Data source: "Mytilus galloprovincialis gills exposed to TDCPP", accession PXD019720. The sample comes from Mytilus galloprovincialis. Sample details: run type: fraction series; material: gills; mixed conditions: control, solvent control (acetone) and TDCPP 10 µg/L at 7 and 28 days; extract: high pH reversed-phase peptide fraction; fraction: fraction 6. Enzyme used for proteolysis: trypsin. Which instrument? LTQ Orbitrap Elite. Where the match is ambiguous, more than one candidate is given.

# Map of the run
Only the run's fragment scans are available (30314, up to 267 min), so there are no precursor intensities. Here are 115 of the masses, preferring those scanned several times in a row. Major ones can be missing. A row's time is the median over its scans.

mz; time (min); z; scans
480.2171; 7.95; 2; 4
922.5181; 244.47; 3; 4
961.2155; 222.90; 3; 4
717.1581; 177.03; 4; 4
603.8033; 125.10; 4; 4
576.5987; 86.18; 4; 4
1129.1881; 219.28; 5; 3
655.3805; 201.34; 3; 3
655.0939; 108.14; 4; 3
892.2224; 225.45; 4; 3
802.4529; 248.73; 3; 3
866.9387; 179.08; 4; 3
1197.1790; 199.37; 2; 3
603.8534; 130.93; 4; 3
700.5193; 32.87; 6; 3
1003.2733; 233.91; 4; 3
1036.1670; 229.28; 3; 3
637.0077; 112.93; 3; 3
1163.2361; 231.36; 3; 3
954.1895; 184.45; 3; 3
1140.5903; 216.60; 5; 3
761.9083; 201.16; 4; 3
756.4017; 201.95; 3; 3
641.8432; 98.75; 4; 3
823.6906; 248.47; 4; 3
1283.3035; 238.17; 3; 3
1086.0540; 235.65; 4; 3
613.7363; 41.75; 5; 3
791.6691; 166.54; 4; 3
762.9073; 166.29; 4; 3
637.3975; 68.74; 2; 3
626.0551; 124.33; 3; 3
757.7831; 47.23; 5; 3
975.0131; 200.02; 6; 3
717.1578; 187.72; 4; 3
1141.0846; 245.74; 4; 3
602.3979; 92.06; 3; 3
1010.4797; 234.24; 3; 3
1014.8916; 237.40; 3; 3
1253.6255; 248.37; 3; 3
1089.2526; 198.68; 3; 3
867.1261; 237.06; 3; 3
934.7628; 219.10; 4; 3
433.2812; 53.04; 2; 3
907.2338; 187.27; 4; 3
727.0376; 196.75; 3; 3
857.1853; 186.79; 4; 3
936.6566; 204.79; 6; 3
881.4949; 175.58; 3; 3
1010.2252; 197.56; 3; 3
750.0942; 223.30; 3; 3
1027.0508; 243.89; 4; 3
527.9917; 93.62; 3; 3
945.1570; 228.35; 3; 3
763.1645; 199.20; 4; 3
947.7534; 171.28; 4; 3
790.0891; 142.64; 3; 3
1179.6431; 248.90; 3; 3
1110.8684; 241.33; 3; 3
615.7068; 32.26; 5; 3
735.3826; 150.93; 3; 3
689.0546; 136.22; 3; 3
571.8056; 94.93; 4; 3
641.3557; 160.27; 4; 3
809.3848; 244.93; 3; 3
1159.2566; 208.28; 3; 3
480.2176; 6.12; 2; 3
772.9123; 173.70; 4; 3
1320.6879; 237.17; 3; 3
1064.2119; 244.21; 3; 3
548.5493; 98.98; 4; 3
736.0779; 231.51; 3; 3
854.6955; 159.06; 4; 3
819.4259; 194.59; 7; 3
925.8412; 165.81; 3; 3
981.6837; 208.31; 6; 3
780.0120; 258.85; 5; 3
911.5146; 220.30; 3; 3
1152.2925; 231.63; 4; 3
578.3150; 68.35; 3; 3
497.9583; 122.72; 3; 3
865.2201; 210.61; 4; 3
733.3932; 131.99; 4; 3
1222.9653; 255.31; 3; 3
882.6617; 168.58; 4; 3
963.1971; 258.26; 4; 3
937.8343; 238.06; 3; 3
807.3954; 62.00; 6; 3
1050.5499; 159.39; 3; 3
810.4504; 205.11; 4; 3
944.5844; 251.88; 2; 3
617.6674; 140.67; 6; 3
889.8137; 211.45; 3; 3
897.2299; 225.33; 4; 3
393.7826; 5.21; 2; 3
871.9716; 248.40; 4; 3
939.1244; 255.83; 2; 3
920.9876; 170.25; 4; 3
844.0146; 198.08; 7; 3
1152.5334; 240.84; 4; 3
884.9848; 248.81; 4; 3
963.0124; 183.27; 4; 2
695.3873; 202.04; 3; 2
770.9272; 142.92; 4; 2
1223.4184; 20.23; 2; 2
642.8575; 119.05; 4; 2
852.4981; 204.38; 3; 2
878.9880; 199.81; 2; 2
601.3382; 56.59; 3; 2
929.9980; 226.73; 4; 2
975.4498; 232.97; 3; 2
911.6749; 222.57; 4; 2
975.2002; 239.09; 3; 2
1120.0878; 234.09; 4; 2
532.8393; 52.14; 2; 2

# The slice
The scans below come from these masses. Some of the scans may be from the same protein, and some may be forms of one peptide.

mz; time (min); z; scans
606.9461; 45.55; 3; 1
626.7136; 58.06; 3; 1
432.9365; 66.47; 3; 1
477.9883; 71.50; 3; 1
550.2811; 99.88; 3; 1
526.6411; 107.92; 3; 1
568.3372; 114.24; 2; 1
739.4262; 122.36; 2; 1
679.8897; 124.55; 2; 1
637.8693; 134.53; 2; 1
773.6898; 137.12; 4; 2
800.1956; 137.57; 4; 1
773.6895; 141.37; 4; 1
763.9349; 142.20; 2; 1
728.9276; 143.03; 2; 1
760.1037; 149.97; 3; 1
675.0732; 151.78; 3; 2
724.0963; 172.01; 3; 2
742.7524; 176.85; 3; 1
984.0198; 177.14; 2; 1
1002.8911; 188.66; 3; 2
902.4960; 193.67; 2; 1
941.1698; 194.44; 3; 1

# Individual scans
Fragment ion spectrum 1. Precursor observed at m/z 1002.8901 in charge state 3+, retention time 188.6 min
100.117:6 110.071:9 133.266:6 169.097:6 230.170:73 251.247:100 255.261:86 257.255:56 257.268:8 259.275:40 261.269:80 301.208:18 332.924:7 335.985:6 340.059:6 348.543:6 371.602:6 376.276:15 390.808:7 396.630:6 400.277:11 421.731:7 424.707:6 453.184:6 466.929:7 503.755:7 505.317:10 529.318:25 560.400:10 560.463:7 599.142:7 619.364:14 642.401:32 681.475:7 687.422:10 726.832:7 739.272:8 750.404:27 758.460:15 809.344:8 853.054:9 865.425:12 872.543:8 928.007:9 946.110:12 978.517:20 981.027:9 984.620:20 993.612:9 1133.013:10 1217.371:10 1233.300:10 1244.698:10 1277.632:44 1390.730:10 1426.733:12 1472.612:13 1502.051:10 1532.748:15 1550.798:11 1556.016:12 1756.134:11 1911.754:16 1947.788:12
Proposed peptides:
1) [TMT6plex]-AVELLNK[TMT6plex]FENIGGANLDMNEK[TMT6plex] (0.99)
Marked peaks:
ion	m/z
y1	376.276
y2	505.317
y3	619.364
y4	750.404
y5	865.425
y6	978.517
y10	1277.632
y11	1390.730
b1	301.208
b2	400.277
b3	529.318
b4	642.401
b8++	687.422
y5-NH3++	424.707
whole tag	230.170

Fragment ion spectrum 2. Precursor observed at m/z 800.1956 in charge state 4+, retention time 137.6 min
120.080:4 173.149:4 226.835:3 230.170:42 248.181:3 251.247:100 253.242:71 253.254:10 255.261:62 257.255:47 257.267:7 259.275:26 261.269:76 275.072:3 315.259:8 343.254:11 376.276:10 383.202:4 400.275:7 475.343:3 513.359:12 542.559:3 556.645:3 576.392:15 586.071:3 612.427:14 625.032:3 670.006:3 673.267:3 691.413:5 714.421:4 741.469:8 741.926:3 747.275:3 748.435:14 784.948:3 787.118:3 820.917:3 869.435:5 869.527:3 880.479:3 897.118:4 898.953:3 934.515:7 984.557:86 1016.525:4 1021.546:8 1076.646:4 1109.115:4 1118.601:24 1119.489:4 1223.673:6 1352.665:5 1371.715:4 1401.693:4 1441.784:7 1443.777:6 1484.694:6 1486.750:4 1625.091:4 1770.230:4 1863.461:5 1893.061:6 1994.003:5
Proposed peptides:
1) [TMT6plex]-IGLVEQDPERPC[Carbamidomethyl]VK[TMT6plex]PSWGDSLK[TMT6plex] (0.99)
Marked peaks:
ion	m/z
y1	376.276
y3	576.392
y4	691.413
y5	748.435
y6	934.515
y7	1021.546
y8	1118.601
b1	343.254
b2	400.275
b3	513.359
b4	612.427
b5	741.469
b6	869.527
b7	984.557
a1	315.259
int(PER)	383.202
int(PC[Carbamidomethyl]VK[TMT6plex])	714.421
whole tag	230.170

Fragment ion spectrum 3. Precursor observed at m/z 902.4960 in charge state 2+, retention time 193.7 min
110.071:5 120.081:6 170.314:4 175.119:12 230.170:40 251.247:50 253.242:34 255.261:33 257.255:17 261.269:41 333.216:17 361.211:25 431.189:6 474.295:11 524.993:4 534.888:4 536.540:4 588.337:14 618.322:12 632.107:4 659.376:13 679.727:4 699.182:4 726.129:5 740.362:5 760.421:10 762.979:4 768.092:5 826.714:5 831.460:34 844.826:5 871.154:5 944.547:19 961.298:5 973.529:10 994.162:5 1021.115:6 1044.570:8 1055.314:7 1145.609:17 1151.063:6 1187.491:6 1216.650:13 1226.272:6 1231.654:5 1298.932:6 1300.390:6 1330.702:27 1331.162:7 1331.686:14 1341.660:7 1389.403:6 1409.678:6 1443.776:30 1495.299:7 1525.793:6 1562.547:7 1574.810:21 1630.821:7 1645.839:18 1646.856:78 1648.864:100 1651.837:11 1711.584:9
Proposed peptides:
1) [TMT6plex]-MINATALIEGLSGER (0.99)
Marked peaks:
ion	m/z
y1	175.119
y6	618.322
y9	973.529
y10	1044.570
y11	1145.609
y12	1216.650
y13	1330.702
y14	1443.776
b1	361.211
b2	474.295
b3	588.337
b4	659.376
b5	760.421
b6	831.460
b7	944.547
y4-NH3	431.189
a1	333.216
whole tag	230.170

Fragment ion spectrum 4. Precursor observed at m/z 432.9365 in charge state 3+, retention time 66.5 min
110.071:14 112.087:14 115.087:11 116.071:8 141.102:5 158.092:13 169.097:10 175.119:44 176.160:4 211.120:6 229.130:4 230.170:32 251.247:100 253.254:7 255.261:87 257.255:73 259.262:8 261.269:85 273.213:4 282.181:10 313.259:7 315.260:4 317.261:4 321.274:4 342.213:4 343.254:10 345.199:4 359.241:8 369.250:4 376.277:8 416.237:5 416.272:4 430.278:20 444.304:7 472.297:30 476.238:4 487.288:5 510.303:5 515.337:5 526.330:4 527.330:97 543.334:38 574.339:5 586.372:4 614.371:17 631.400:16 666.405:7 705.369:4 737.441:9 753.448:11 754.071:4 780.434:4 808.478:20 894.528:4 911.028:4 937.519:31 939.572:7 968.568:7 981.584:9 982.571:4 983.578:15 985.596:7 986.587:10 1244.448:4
Proposed peptides:
1) [TMT6plex]-LEAARPALAR (0.99)
Marked peaks:
ion	m/z
y1	175.119
y3	359.241
y4	430.278
y5	527.330
b1	343.254
b2	472.297
b3	543.334
b4	614.371
b8++	526.330
y1-NH3	158.092
y2-NH3	229.130
y5-NH3	510.303
y6-NH3	666.405
y7-NH3	737.441
y8-NH3	808.478
y9-NH3	937.519
b5-NH3	753.448
a1	315.260
a2	444.304
a3	515.337
int(PAL)	282.181
immonium R-NH3	112.087
whole tag	230.170

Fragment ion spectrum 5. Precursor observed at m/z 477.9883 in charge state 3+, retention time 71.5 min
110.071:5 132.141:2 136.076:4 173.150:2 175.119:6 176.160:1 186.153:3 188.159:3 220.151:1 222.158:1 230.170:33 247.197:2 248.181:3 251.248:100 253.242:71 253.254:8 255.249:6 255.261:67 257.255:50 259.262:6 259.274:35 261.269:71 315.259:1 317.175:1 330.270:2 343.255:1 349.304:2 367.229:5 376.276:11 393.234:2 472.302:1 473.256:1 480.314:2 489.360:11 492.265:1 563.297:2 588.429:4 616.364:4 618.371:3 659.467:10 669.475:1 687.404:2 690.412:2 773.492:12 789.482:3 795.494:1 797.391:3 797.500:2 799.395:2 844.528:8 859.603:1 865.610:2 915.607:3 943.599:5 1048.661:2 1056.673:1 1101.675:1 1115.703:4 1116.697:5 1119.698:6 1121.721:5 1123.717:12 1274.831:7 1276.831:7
Proposed peptides:
1) [TMT6plex]-K[TMT6plex]ADAVLK[TMT6plex] (0.90)
Marked peaks:
ion	m/z
y1	376.276
y2	489.360
y3	588.429
y4	659.467
b3	773.492
b4	844.528
b5	943.599
b5++	472.302
b6	1056.673
a5	915.607
whole tag	230.170

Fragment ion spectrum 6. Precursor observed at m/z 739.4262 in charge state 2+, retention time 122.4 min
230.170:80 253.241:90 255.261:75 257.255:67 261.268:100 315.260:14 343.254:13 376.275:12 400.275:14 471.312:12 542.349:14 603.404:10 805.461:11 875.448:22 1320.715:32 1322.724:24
Proposed peptides:
1) [TMT6plex]-LGAAMSDLNK[TMT6plex] (0.99)
Marked peaks:
ion	m/z
y1	376.275
y3	603.404
y5	805.461
b1	343.254
b2	400.275
b3	471.312
b4	542.349
b7	875.448
a1	315.260
whole tag	230.170

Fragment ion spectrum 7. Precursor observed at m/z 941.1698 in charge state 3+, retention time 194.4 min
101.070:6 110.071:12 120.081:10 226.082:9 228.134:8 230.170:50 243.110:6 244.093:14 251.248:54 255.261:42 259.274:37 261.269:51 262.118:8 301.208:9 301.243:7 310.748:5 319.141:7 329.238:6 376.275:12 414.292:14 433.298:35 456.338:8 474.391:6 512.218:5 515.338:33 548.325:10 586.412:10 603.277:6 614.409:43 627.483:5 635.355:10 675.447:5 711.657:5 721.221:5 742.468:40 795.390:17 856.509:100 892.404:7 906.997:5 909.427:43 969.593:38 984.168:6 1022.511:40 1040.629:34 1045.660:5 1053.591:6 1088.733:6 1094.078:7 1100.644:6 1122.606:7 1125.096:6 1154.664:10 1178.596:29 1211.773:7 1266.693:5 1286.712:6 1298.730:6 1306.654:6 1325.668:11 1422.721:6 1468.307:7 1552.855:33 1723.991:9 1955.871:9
Proposed peptides:
1) [TMT6plex]-AITVQNIANEVNFGVLNC[Carbamidomethyl]SN[Deamidated]GK[TMT6plex] (0.99)
Marked peaks:
ion	m/z
y1	376.275
y2	433.298
y3	548.325
y4	635.355
y5	795.390
y6	909.427
y7	1022.511
y9	1178.596
y10	1325.668
b1	301.208
b2	414.292
b3	515.338
b4	614.409
b5	742.468
b6	856.509
b7	969.593
b8	1040.629
b9	1154.664
y6-NH3	892.404
b10-NH3	1266.693
a4	586.412
int(NE-H2O)	226.082
int(VQ)	228.134
int(QN)	243.110
int(NE)	244.093
int(NF)	262.118
int(NFG)	319.141
immonium Q	101.070
immonium F	120.081
whole tag	230.170

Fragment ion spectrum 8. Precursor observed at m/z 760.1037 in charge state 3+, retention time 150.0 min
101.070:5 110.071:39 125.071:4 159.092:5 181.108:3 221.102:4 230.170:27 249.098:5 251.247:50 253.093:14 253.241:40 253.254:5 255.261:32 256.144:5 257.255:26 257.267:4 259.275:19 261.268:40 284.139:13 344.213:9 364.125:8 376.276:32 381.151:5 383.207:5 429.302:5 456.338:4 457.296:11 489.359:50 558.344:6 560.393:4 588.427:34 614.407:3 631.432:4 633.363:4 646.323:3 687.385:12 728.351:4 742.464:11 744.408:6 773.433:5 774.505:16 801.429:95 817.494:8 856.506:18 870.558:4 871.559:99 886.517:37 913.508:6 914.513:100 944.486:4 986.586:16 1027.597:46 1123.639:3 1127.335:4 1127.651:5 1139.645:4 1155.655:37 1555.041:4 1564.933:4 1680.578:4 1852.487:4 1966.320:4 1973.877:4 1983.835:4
Proposed peptides:
1) [TMT6plex]-NITEGGLIQHDPWVLK[TMT6plex] (0.99)
Marked peaks:
ion	m/z
y1	376.276
y2	489.359
y3	588.427
y4	774.505
y5	871.559
y6	986.586
y7	1123.639
b1	344.213
b2	457.296
b3	558.344
b4	687.385
b5	744.408
b6	801.429
b7	914.513
b8	1027.597
b9	1155.655
a2	429.302
a6	773.433
a7	886.517
precursor++	1139.645
int(HD)	253.093
int(PW-CO)	256.144
int(PW)	284.139
int(QHD)	381.151
int(PWV)	383.207
immonium Q	101.070
immonium H	110.071
immonium W	159.092
whole tag	230.170

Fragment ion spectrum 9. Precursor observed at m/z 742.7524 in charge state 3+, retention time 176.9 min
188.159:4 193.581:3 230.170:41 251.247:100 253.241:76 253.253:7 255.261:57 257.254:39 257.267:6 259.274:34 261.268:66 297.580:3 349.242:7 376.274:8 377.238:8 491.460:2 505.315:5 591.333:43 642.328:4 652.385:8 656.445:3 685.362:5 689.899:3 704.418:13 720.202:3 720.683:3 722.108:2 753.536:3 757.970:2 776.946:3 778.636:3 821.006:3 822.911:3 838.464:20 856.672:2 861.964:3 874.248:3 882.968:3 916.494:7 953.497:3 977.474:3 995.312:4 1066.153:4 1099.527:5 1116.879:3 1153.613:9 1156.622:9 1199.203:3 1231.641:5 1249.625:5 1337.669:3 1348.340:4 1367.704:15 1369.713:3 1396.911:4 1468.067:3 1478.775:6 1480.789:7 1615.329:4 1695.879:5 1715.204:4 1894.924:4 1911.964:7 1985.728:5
Proposed peptides:
1) [TMT6plex]-FVDLPDK[TMT6plex]DWFEK[TMT6plex] (0.99)
Marked peaks:
ion	m/z
y1	376.274
y2	505.315
y3	652.385
y4	838.464
y5	953.497
b1	377.238
b3	591.333
b4	704.418
b6	916.494
a1	349.242
whole tag	230.170

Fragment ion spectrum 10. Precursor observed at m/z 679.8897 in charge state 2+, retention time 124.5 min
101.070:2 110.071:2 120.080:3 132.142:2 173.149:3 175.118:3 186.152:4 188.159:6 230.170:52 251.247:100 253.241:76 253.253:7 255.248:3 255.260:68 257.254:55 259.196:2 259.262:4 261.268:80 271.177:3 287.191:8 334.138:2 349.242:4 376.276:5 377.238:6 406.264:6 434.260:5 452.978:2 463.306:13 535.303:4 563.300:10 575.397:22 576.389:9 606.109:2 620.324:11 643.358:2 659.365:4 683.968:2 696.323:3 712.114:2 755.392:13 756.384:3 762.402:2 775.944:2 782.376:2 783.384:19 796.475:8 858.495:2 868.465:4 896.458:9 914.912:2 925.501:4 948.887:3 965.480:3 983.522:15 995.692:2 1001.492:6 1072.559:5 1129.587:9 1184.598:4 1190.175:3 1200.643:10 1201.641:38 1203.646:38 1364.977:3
Proposed peptides:
1) [TMT6plex]-GFEGYLSK[TMT6plex] (0.99)
Marked peaks:
ion	m/z
y1	376.276
y2	463.306
y3	576.389
y5	796.475
b1	287.191
b2	434.260
b3	563.300
b4	620.324
b5	783.384
b6	896.458
b7-H2O	965.480
a1	259.196
a2	406.264
a3	535.303
a5	755.392
immonium F	120.080
whole tag	230.170

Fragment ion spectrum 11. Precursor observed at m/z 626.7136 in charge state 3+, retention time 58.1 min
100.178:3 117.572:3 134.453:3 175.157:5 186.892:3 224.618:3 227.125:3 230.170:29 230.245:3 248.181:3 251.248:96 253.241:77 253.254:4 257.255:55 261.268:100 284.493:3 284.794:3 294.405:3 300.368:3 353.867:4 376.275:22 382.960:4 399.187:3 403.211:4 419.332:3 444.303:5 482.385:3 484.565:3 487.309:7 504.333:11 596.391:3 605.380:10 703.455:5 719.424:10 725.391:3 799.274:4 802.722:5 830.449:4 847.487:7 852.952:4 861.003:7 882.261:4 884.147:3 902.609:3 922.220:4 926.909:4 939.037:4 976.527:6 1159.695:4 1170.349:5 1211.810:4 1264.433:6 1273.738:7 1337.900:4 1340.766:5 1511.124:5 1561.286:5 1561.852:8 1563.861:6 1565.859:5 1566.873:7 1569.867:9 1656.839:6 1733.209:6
Proposed peptides:
1) [TMT6plex]-TK[TMT6plex]LTEQNTQK[TMT6plex] (0.90)
Marked peaks:
ion	m/z
y1	376.275
y2	504.333
y3	605.380
y4	719.424
y5	847.487
y6	976.527
b4	902.609
b6	1159.695
b7	1273.738
y2-NH3	487.309
y5-NH3	830.449
whole tag	230.170

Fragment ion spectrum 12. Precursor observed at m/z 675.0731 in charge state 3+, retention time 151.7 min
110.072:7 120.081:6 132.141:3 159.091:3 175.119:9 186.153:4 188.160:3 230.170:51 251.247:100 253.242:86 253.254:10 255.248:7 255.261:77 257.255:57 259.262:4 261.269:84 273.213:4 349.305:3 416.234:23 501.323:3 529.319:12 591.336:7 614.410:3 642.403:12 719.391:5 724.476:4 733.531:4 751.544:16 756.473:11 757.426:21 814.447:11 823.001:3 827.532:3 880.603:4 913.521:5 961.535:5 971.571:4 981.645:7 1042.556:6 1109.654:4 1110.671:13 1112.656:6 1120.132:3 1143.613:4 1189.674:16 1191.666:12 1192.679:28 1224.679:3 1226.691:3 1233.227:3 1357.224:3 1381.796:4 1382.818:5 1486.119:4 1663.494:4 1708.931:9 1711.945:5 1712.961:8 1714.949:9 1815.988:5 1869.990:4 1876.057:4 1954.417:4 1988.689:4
Proposed peptides:
1) [TMT6plex]-ADLLDGVETFK[TMT6plex]K[TMT6plex] (0.99)
Marked peaks:
ion	m/z
y2	733.531
y3	880.603
y4	981.645
y5	1110.671
y8	1381.796
b2	416.234
b3	529.319
b4	642.403
b5	757.426
b6	814.447
b7	913.521
b8	1042.556
b9	1143.613
a1	273.213
a3	501.323
a4	614.410
immonium F	120.081
whole tag	230.170

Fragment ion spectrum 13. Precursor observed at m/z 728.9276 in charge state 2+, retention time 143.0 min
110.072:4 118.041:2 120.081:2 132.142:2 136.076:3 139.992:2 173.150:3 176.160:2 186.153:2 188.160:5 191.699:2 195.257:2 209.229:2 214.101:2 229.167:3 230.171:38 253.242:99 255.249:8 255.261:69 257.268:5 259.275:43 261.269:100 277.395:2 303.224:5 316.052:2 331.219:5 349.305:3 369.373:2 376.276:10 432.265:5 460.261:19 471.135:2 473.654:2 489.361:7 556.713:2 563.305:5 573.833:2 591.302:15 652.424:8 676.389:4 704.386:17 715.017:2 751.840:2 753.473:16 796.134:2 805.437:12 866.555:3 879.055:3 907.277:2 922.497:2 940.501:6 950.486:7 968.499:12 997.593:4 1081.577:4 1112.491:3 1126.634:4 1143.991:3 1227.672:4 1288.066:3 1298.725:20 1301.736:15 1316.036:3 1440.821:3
Proposed peptides:
1) [TMT6plex]-TEMLTYLK[TMT6plex] (0.99)
Marked peaks:
ion	m/z
y1	376.276
y2	489.361
y3	652.424
y4	753.473
y5	866.555
y6	997.593
y7	1126.634
b1	331.219
b2	460.261
b3	591.302
b4	704.386
b5	805.437
b6	968.499
b7	1081.577
b6-H2O	950.486
a1	303.224
a2	432.265
a3	563.305
a4	676.389
a6	940.501
immonium Y	136.076
whole tag	230.171

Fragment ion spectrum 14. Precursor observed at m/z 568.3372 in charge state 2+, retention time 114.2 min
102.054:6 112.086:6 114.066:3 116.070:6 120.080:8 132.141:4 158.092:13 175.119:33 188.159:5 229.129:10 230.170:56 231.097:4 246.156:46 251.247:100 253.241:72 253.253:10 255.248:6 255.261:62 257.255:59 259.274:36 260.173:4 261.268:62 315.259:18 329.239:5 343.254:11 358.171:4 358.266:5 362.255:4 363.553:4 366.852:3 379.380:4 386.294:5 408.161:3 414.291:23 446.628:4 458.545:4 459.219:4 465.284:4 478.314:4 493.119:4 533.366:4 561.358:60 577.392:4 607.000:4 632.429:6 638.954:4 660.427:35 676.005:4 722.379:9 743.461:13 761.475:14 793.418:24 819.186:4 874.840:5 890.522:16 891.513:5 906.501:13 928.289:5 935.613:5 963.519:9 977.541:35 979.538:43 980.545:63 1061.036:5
Proposed peptides:
1) [TMT6plex]-LAFVTEAR (0.99)
Marked peaks:
ion	m/z
y1	175.119
y2	246.156
y6	722.379
y7	793.418
b1	343.254
b2	414.291
b3	561.358
b4	660.427
b5	761.475
b6	890.522
y1-NH3	158.092
y2-NH3	229.129
y3-NH3	358.171
y4-NH3	459.219
b5-H2O	743.461
a1	315.259
a2	386.294
a3	533.366
a4	632.429
immonium E	102.054
immonium R-NH3	112.086
immonium F	120.080
whole tag	230.170

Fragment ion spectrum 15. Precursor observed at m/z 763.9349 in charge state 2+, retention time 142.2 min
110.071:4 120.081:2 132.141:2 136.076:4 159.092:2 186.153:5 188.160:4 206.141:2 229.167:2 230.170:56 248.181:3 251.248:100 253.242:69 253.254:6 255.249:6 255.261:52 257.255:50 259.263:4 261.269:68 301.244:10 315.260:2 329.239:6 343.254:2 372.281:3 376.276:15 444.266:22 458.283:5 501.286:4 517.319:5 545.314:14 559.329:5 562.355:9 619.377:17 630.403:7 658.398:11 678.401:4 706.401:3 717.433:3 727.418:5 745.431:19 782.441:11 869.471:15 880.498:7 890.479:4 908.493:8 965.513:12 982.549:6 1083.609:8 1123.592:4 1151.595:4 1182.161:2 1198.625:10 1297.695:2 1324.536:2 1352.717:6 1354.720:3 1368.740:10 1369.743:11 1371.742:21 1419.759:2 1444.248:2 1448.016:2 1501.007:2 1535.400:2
Proposed peptides:
1) [TMT6plex]-VDTLSYGWK[TMT6plex] (0.99)
Marked peaks:
ion	m/z
y1	376.276
y2	562.355
y3	619.377
y4	782.441
y5	869.471
y6	982.549
y7	1083.609
y8	1198.625
b1	329.239
b2	444.266
b3	545.314
b4	658.398
b5	745.431
b6	908.493
b7	965.513
b8	1151.595
b5-H2O	727.418
b6-H2O	890.479
a1	301.244
a3	517.319
a4	630.403
a5	717.433
a6	880.498
a8	1123.592
immonium Y	136.076
immonium W	159.092
whole tag	230.170

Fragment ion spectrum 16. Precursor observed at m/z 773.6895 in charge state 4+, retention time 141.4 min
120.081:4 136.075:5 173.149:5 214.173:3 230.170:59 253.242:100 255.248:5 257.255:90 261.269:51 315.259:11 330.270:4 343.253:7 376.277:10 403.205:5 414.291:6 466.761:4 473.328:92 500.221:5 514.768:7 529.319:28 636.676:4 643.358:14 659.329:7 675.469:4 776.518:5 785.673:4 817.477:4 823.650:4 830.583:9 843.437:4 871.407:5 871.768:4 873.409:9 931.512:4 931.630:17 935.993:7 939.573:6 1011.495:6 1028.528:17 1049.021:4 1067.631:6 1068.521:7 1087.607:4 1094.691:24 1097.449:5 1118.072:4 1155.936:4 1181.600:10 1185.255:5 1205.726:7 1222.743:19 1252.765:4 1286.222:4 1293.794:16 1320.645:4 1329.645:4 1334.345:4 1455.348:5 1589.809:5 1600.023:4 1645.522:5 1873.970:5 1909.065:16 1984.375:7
Proposed peptides:
1) [TMT6plex]-IADNNRN[Deamidated]GLLSASELAQYTK[TMT6plex]PK[TMT6plex] (0.85)
2) anything else (0.15)
Marked peaks:
ion	m/z
y1	376.277
y2	473.328
y3	830.583
y4	931.630
y5	1094.691
y6	1222.743
y7	1293.794
b1	343.253
b2	414.291
b3	529.319
b4	643.358
b7	1028.528
b7++	514.768
b14++	843.437
y6-NH3	1205.726
b7-NH3	1011.495
b8-NH3	1068.521
b9-NH3	1181.600
a1	315.259
int(DNNR)	500.221
immonium Y	136.075
whole tag	230.170

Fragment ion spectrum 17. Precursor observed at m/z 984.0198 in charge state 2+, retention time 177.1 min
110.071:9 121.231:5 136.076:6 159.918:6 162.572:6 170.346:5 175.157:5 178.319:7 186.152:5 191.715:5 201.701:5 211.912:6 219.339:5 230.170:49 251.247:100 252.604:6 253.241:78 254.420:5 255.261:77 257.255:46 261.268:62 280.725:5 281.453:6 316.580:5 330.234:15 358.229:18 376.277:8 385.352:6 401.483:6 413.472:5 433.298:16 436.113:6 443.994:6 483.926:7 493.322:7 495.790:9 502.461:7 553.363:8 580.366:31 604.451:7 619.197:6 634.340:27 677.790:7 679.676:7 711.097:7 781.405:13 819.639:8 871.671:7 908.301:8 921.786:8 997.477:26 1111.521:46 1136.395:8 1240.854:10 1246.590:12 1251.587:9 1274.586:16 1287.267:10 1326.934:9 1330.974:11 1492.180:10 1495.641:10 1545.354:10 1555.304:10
Proposed peptides:
1) [TMT6plex]-QFEFSENYIFGK[TMT6plex] (0.99)
Marked peaks:
ion	m/z
y1	376.277
y2	433.298
y3	580.366
b1	358.229
b3	634.340
b4	781.405
b6	997.477
b7	1111.521
b8	1274.586
a1	330.234
a8	1246.590
immonium Y	136.076
whole tag	230.170

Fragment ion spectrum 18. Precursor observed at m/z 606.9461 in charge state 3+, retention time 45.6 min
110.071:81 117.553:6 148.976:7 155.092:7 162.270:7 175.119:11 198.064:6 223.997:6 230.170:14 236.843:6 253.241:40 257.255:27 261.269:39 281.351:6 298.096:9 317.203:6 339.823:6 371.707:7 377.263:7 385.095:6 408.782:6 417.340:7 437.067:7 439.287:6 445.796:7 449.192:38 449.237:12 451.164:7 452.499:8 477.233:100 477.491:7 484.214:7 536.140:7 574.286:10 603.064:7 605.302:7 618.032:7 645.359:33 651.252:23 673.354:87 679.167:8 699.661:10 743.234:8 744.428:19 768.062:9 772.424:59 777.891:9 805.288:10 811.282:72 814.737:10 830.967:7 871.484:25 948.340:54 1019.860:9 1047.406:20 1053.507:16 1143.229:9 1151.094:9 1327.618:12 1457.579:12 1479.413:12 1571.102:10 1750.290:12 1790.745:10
Proposed peptides:
1) [TMT6plex]-SC[Carbamidomethyl]PVVVHC[Carbamidomethyl]SDGC[Carbamidomethyl]GR (0.99)
Marked peaks:
ion	m/z
y1	175.119
y4	449.192
y6	651.252
y7	811.282
y8	948.340
y9	1047.406
b1	317.203
b2	477.233
b3	574.286
b4	673.354
b5	772.424
b6	871.484
a2	449.237
a4	645.359
a5	744.428
int(HC[Carbamidomethyl])	298.096
immonium H	110.071
whole tag	230.170

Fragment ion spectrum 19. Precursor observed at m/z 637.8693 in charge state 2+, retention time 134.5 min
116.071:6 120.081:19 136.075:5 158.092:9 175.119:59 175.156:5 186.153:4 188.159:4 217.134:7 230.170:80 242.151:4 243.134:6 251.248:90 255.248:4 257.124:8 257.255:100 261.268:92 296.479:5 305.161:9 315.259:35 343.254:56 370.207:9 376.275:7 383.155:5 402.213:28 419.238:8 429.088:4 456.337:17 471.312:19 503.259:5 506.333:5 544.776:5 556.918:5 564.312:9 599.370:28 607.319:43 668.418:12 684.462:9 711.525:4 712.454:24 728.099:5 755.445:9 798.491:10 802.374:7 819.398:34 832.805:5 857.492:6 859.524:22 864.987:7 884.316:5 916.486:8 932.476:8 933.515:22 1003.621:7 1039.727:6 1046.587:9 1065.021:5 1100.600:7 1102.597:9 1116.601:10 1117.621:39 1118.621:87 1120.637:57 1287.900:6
Proposed peptides:
1) [TMT6plex]-LIPDSTPFR (0.99)
Marked peaks:
ion	m/z
y1	175.119
y3	419.238
y5	607.319
y7	819.398
y8	932.476
b1	343.254
b2	456.337
b4	668.418
b5	755.445
y1-NH3	158.092
y2-NH3	305.161
y3-NH3	402.213
y4-NH3	503.259
y7-NH3	802.374
a1	315.259
immonium F	120.081
whole tag	230.170

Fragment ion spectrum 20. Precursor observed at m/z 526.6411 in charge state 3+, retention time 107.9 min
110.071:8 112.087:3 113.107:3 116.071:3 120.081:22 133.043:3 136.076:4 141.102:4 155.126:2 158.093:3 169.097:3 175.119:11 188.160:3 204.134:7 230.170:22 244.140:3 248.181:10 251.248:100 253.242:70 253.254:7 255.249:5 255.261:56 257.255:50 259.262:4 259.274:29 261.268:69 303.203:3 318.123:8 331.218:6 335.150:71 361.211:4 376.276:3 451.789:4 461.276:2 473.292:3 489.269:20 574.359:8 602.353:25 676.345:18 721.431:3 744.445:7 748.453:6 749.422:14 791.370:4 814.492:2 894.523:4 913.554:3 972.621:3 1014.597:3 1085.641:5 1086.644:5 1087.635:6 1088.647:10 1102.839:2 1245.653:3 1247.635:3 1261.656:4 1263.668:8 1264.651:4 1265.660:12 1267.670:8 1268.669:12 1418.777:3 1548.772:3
Proposed peptides:
1) [TMT6plex]-TVK[TMT6plex]DILDC[Carbamidomethyl]R (0.99)
Marked peaks:
ion	m/z
y1	175.119
y2	335.150
y5	676.345
y6	791.370
b1	331.218
b4++	451.789
y1-NH3	158.093
y2-NH3	318.123
immonium R-NH3	112.087
immonium C(cam)	133.043
whole tag	230.170

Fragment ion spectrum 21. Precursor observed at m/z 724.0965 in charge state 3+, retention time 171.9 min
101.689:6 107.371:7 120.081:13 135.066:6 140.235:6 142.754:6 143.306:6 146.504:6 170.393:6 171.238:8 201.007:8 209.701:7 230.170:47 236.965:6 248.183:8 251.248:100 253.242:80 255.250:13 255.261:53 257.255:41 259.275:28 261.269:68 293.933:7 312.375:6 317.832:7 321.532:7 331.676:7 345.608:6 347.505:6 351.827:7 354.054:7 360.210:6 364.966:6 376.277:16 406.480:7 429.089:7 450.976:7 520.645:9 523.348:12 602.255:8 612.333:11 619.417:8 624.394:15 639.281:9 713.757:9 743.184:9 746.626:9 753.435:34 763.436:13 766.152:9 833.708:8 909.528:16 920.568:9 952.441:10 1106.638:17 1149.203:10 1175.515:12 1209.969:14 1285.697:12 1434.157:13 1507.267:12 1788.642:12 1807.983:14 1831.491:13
Proposed peptides:
1) [TMT6plex]-FK[TMT6plex]ADLLDGVETFK[TMT6plex] (0.90)
Marked peaks:
ion	m/z
y1	376.277
y2	523.348
y3	624.394
y4	753.435
y6	909.528
b4	920.568
immonium F	120.081
whole tag	230.170

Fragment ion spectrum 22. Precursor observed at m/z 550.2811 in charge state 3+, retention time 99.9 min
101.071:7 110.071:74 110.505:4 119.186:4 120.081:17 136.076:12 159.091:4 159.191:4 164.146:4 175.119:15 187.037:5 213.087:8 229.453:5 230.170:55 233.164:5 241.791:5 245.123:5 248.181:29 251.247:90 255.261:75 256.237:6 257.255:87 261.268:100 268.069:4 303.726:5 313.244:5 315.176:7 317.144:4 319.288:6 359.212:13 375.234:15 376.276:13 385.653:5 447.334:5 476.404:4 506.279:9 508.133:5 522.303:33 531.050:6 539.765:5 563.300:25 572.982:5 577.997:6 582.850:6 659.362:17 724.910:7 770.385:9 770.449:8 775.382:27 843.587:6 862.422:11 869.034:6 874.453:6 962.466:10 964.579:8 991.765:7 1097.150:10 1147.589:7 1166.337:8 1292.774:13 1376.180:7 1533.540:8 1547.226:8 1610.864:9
Proposed peptides:
1) [TMT6plex]-EFGPDSQHFLSR (0.99)
Marked peaks:
ion	m/z
y1	175.119
y3	375.234
y4	522.303
y5	659.362
y7	874.453
b1	359.212
b2	506.279
b3	563.300
b5	775.382
y2-NH3	245.123
immonium Q	101.071
immonium H	110.071
immonium F	120.081
whole tag	230.170

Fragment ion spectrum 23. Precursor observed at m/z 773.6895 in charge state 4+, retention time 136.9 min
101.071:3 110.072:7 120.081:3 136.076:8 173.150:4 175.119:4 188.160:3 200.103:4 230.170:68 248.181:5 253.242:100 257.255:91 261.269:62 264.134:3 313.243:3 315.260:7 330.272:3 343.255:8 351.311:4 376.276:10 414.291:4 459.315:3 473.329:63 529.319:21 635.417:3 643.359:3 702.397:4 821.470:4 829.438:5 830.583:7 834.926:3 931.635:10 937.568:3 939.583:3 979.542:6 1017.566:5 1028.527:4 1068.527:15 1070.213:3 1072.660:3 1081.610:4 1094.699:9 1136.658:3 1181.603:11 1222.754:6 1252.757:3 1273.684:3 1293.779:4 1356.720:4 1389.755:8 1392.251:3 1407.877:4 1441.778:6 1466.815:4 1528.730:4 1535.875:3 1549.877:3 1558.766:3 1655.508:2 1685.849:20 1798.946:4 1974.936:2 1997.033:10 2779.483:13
The same precursor as scan 16, but 4 min earlier. Recurring here: scan 16's b7, y1, y2, y3, y4, y5, y6 and y7.
Proposed peptides:
1) [TMT6plex]-IADNNRN[Deamidated]GLLSASELAQYTK[TMT6plex]PK[TMT6plex] (0.85)
2) [TMT6plex]-IADNN[Deamidated]RNGLLSASELAQYTK[TMT6plex]PK[TMT6plex] (0.10)
Marked peaks for the leading candidate:
ion	m/z
y1	376.276
y2	473.329
y3	830.583
y4	931.635
y5	1094.699
y6	1222.754
y7	1293.779
b1	343.255
b2	414.291
b3	529.319
b4	643.359
b7	1028.527
b14	1685.849
b15	1798.946
y16-NH3++	1081.610
y19-NH3++	1273.684
b8-NH3	1068.527
b9-NH3	1181.603
b14-NH3++	834.926
a1	315.260
immonium Q	101.071
immonium Y	136.076
whole tag	230.170

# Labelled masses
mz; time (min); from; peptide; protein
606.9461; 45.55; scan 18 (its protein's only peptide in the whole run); [TMT6plex]-SC[Carbamidomethyl]PVVVHC[Carbamidomethyl]SDGC[Carbamidomethyl]GR; Receptor-type tyrosine-protein phosphatase N (A0A8B6FWD8) (rests on one peptide)
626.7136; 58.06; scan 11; [TMT6plex]-TK[TMT6plex]LTEQNTQK[TMT6plex]; Plasminogen activator inhibitor 1 RNA-binding protein (A0A8B6ER32)
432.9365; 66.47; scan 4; [TMT6plex]-LEAARPALAR; Dynein heavy chain, axonemal (A0A8B6FT09)
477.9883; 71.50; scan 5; [TMT6plex]-K[TMT6plex]ADAVLK[TMT6plex]; Dynein heavy chain, axonemal (A0A8B6FT09)
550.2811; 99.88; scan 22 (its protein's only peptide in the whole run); [TMT6plex]-EFGPDSQHFLSR; Dystrophin (A0A8B6FUS8) (rests on one peptide)
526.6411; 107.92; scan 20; [TMT6plex]-TVK[TMT6plex]DILDC[Carbamidomethyl]R; Dynein heavy chain, axonemal (A0A8B6FT09)
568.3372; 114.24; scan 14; [TMT6plex]-LAFVTEAR; Dynein heavy chain, axonemal (A0A8B6FT09)
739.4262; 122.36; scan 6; [TMT6plex]-LGAAMSDLNK[TMT6plex]; Dynein heavy chain, axonemal (A0A8B6FT09)
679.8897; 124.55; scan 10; [TMT6plex]-GFEGYLSK[TMT6plex]; Dynein heavy chain, axonemal (A0A8B6FT09)
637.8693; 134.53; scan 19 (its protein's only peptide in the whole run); [TMT6plex]-LIPDSTPFR; Uncharacterized protein (A0A8B6DC63) (rests on one peptide)
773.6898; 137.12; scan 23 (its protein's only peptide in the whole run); [TMT6plex]-IADNNRN[Deamidated]GLLSASELAQYTK[TMT6plex]PK[TMT6plex] (site uncertain); EF-hand domain-containing protein (A0A8B6GZJ6) (rests on one peptide)
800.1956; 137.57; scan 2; [TMT6plex]-IGLVEQDPERPC[Carbamidomethyl]VK[TMT6plex]PSWGDSLK[TMT6plex]; Dynein heavy chain, axonemal (A0A8B6FT09)
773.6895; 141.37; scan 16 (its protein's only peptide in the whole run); [TMT6plex]-IADNNRN[Deamidated]GLLSASELAQYTK[TMT6plex]PK[TMT6plex]; EF-hand domain-containing protein (A0A8B6GZJ6) (rests on one peptide)
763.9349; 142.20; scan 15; [TMT6plex]-VDTLSYGWK[TMT6plex]; Dynein heavy chain, axonemal (A0A8B6FT09)
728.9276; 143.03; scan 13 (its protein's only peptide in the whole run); [TMT6plex]-TEMLTYLK[TMT6plex]; EF-hand domain-containing protein (A0A8B6GZJ6) (rests on one peptide)
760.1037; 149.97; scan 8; [TMT6plex]-NITEGGLIQHDPWVLK[TMT6plex]; Dynein heavy chain, axonemal (A0A8B6FT09)
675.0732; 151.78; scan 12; [TMT6plex]-ADLLDGVETFK[TMT6plex]K[TMT6plex]; Dynein heavy chain, axonemal (A0A8B6FT09)
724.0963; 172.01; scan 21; [TMT6plex]-FK[TMT6plex]ADLLDGVETFK[TMT6plex]; Dynein heavy chain, axonemal (A0A8B6FT09)
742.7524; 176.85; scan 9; [TMT6plex]-FVDLPDK[TMT6plex]DWFEK[TMT6plex]; Dynein heavy chain, axonemal (A0A8B6FT09)
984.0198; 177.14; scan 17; [TMT6plex]-QFEFSENYIFGK[TMT6plex]; Dynein heavy chain, axonemal (A0A8B6FT09)
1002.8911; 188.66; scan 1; [TMT6plex]-AVELLNK[TMT6plex]FENIGGANLDMNEK[TMT6plex]; Dynein heavy chain, axonemal (A0A8B6FT09)
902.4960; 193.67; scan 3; [TMT6plex]-MINATALIEGLSGER; Dynein heavy chain, axonemal (A0A8B6FT09)
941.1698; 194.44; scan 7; [TMT6plex]-AITVQNIANEVNFGVLNC[Carbamidomethyl]SN[Deamidated]GK[TMT6plex]; Dynein heavy chain, axonemal (A0A8B6FT09)

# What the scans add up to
- Scans 1, 2, 3, 4, 5, 6, 7, 8, 9, 10, 12, 14, 15, 17, 20 and 21: 16 peptides of Dynein heavy chain, axonemal (MGAL_10B085544, A0A8B6FT09). These scans cover residues 198-219, 223-230, 520-531, 627-647, 878-886, 1211-1218, 1306-1314, 1334-1347, 2242-2257, 2844-2855, 3246-3252, 3293-3302, 3343-3364, 3446-3455 and 3495-3509 of its 4635 residues.
- Scans 13, 16 and 23: 2 peptides of EF-hand domain-containing protein (MGAL_10B070001, A0A8B6GZJ6). These scans cover residues 97-118 and 145-152 of its 156 residues.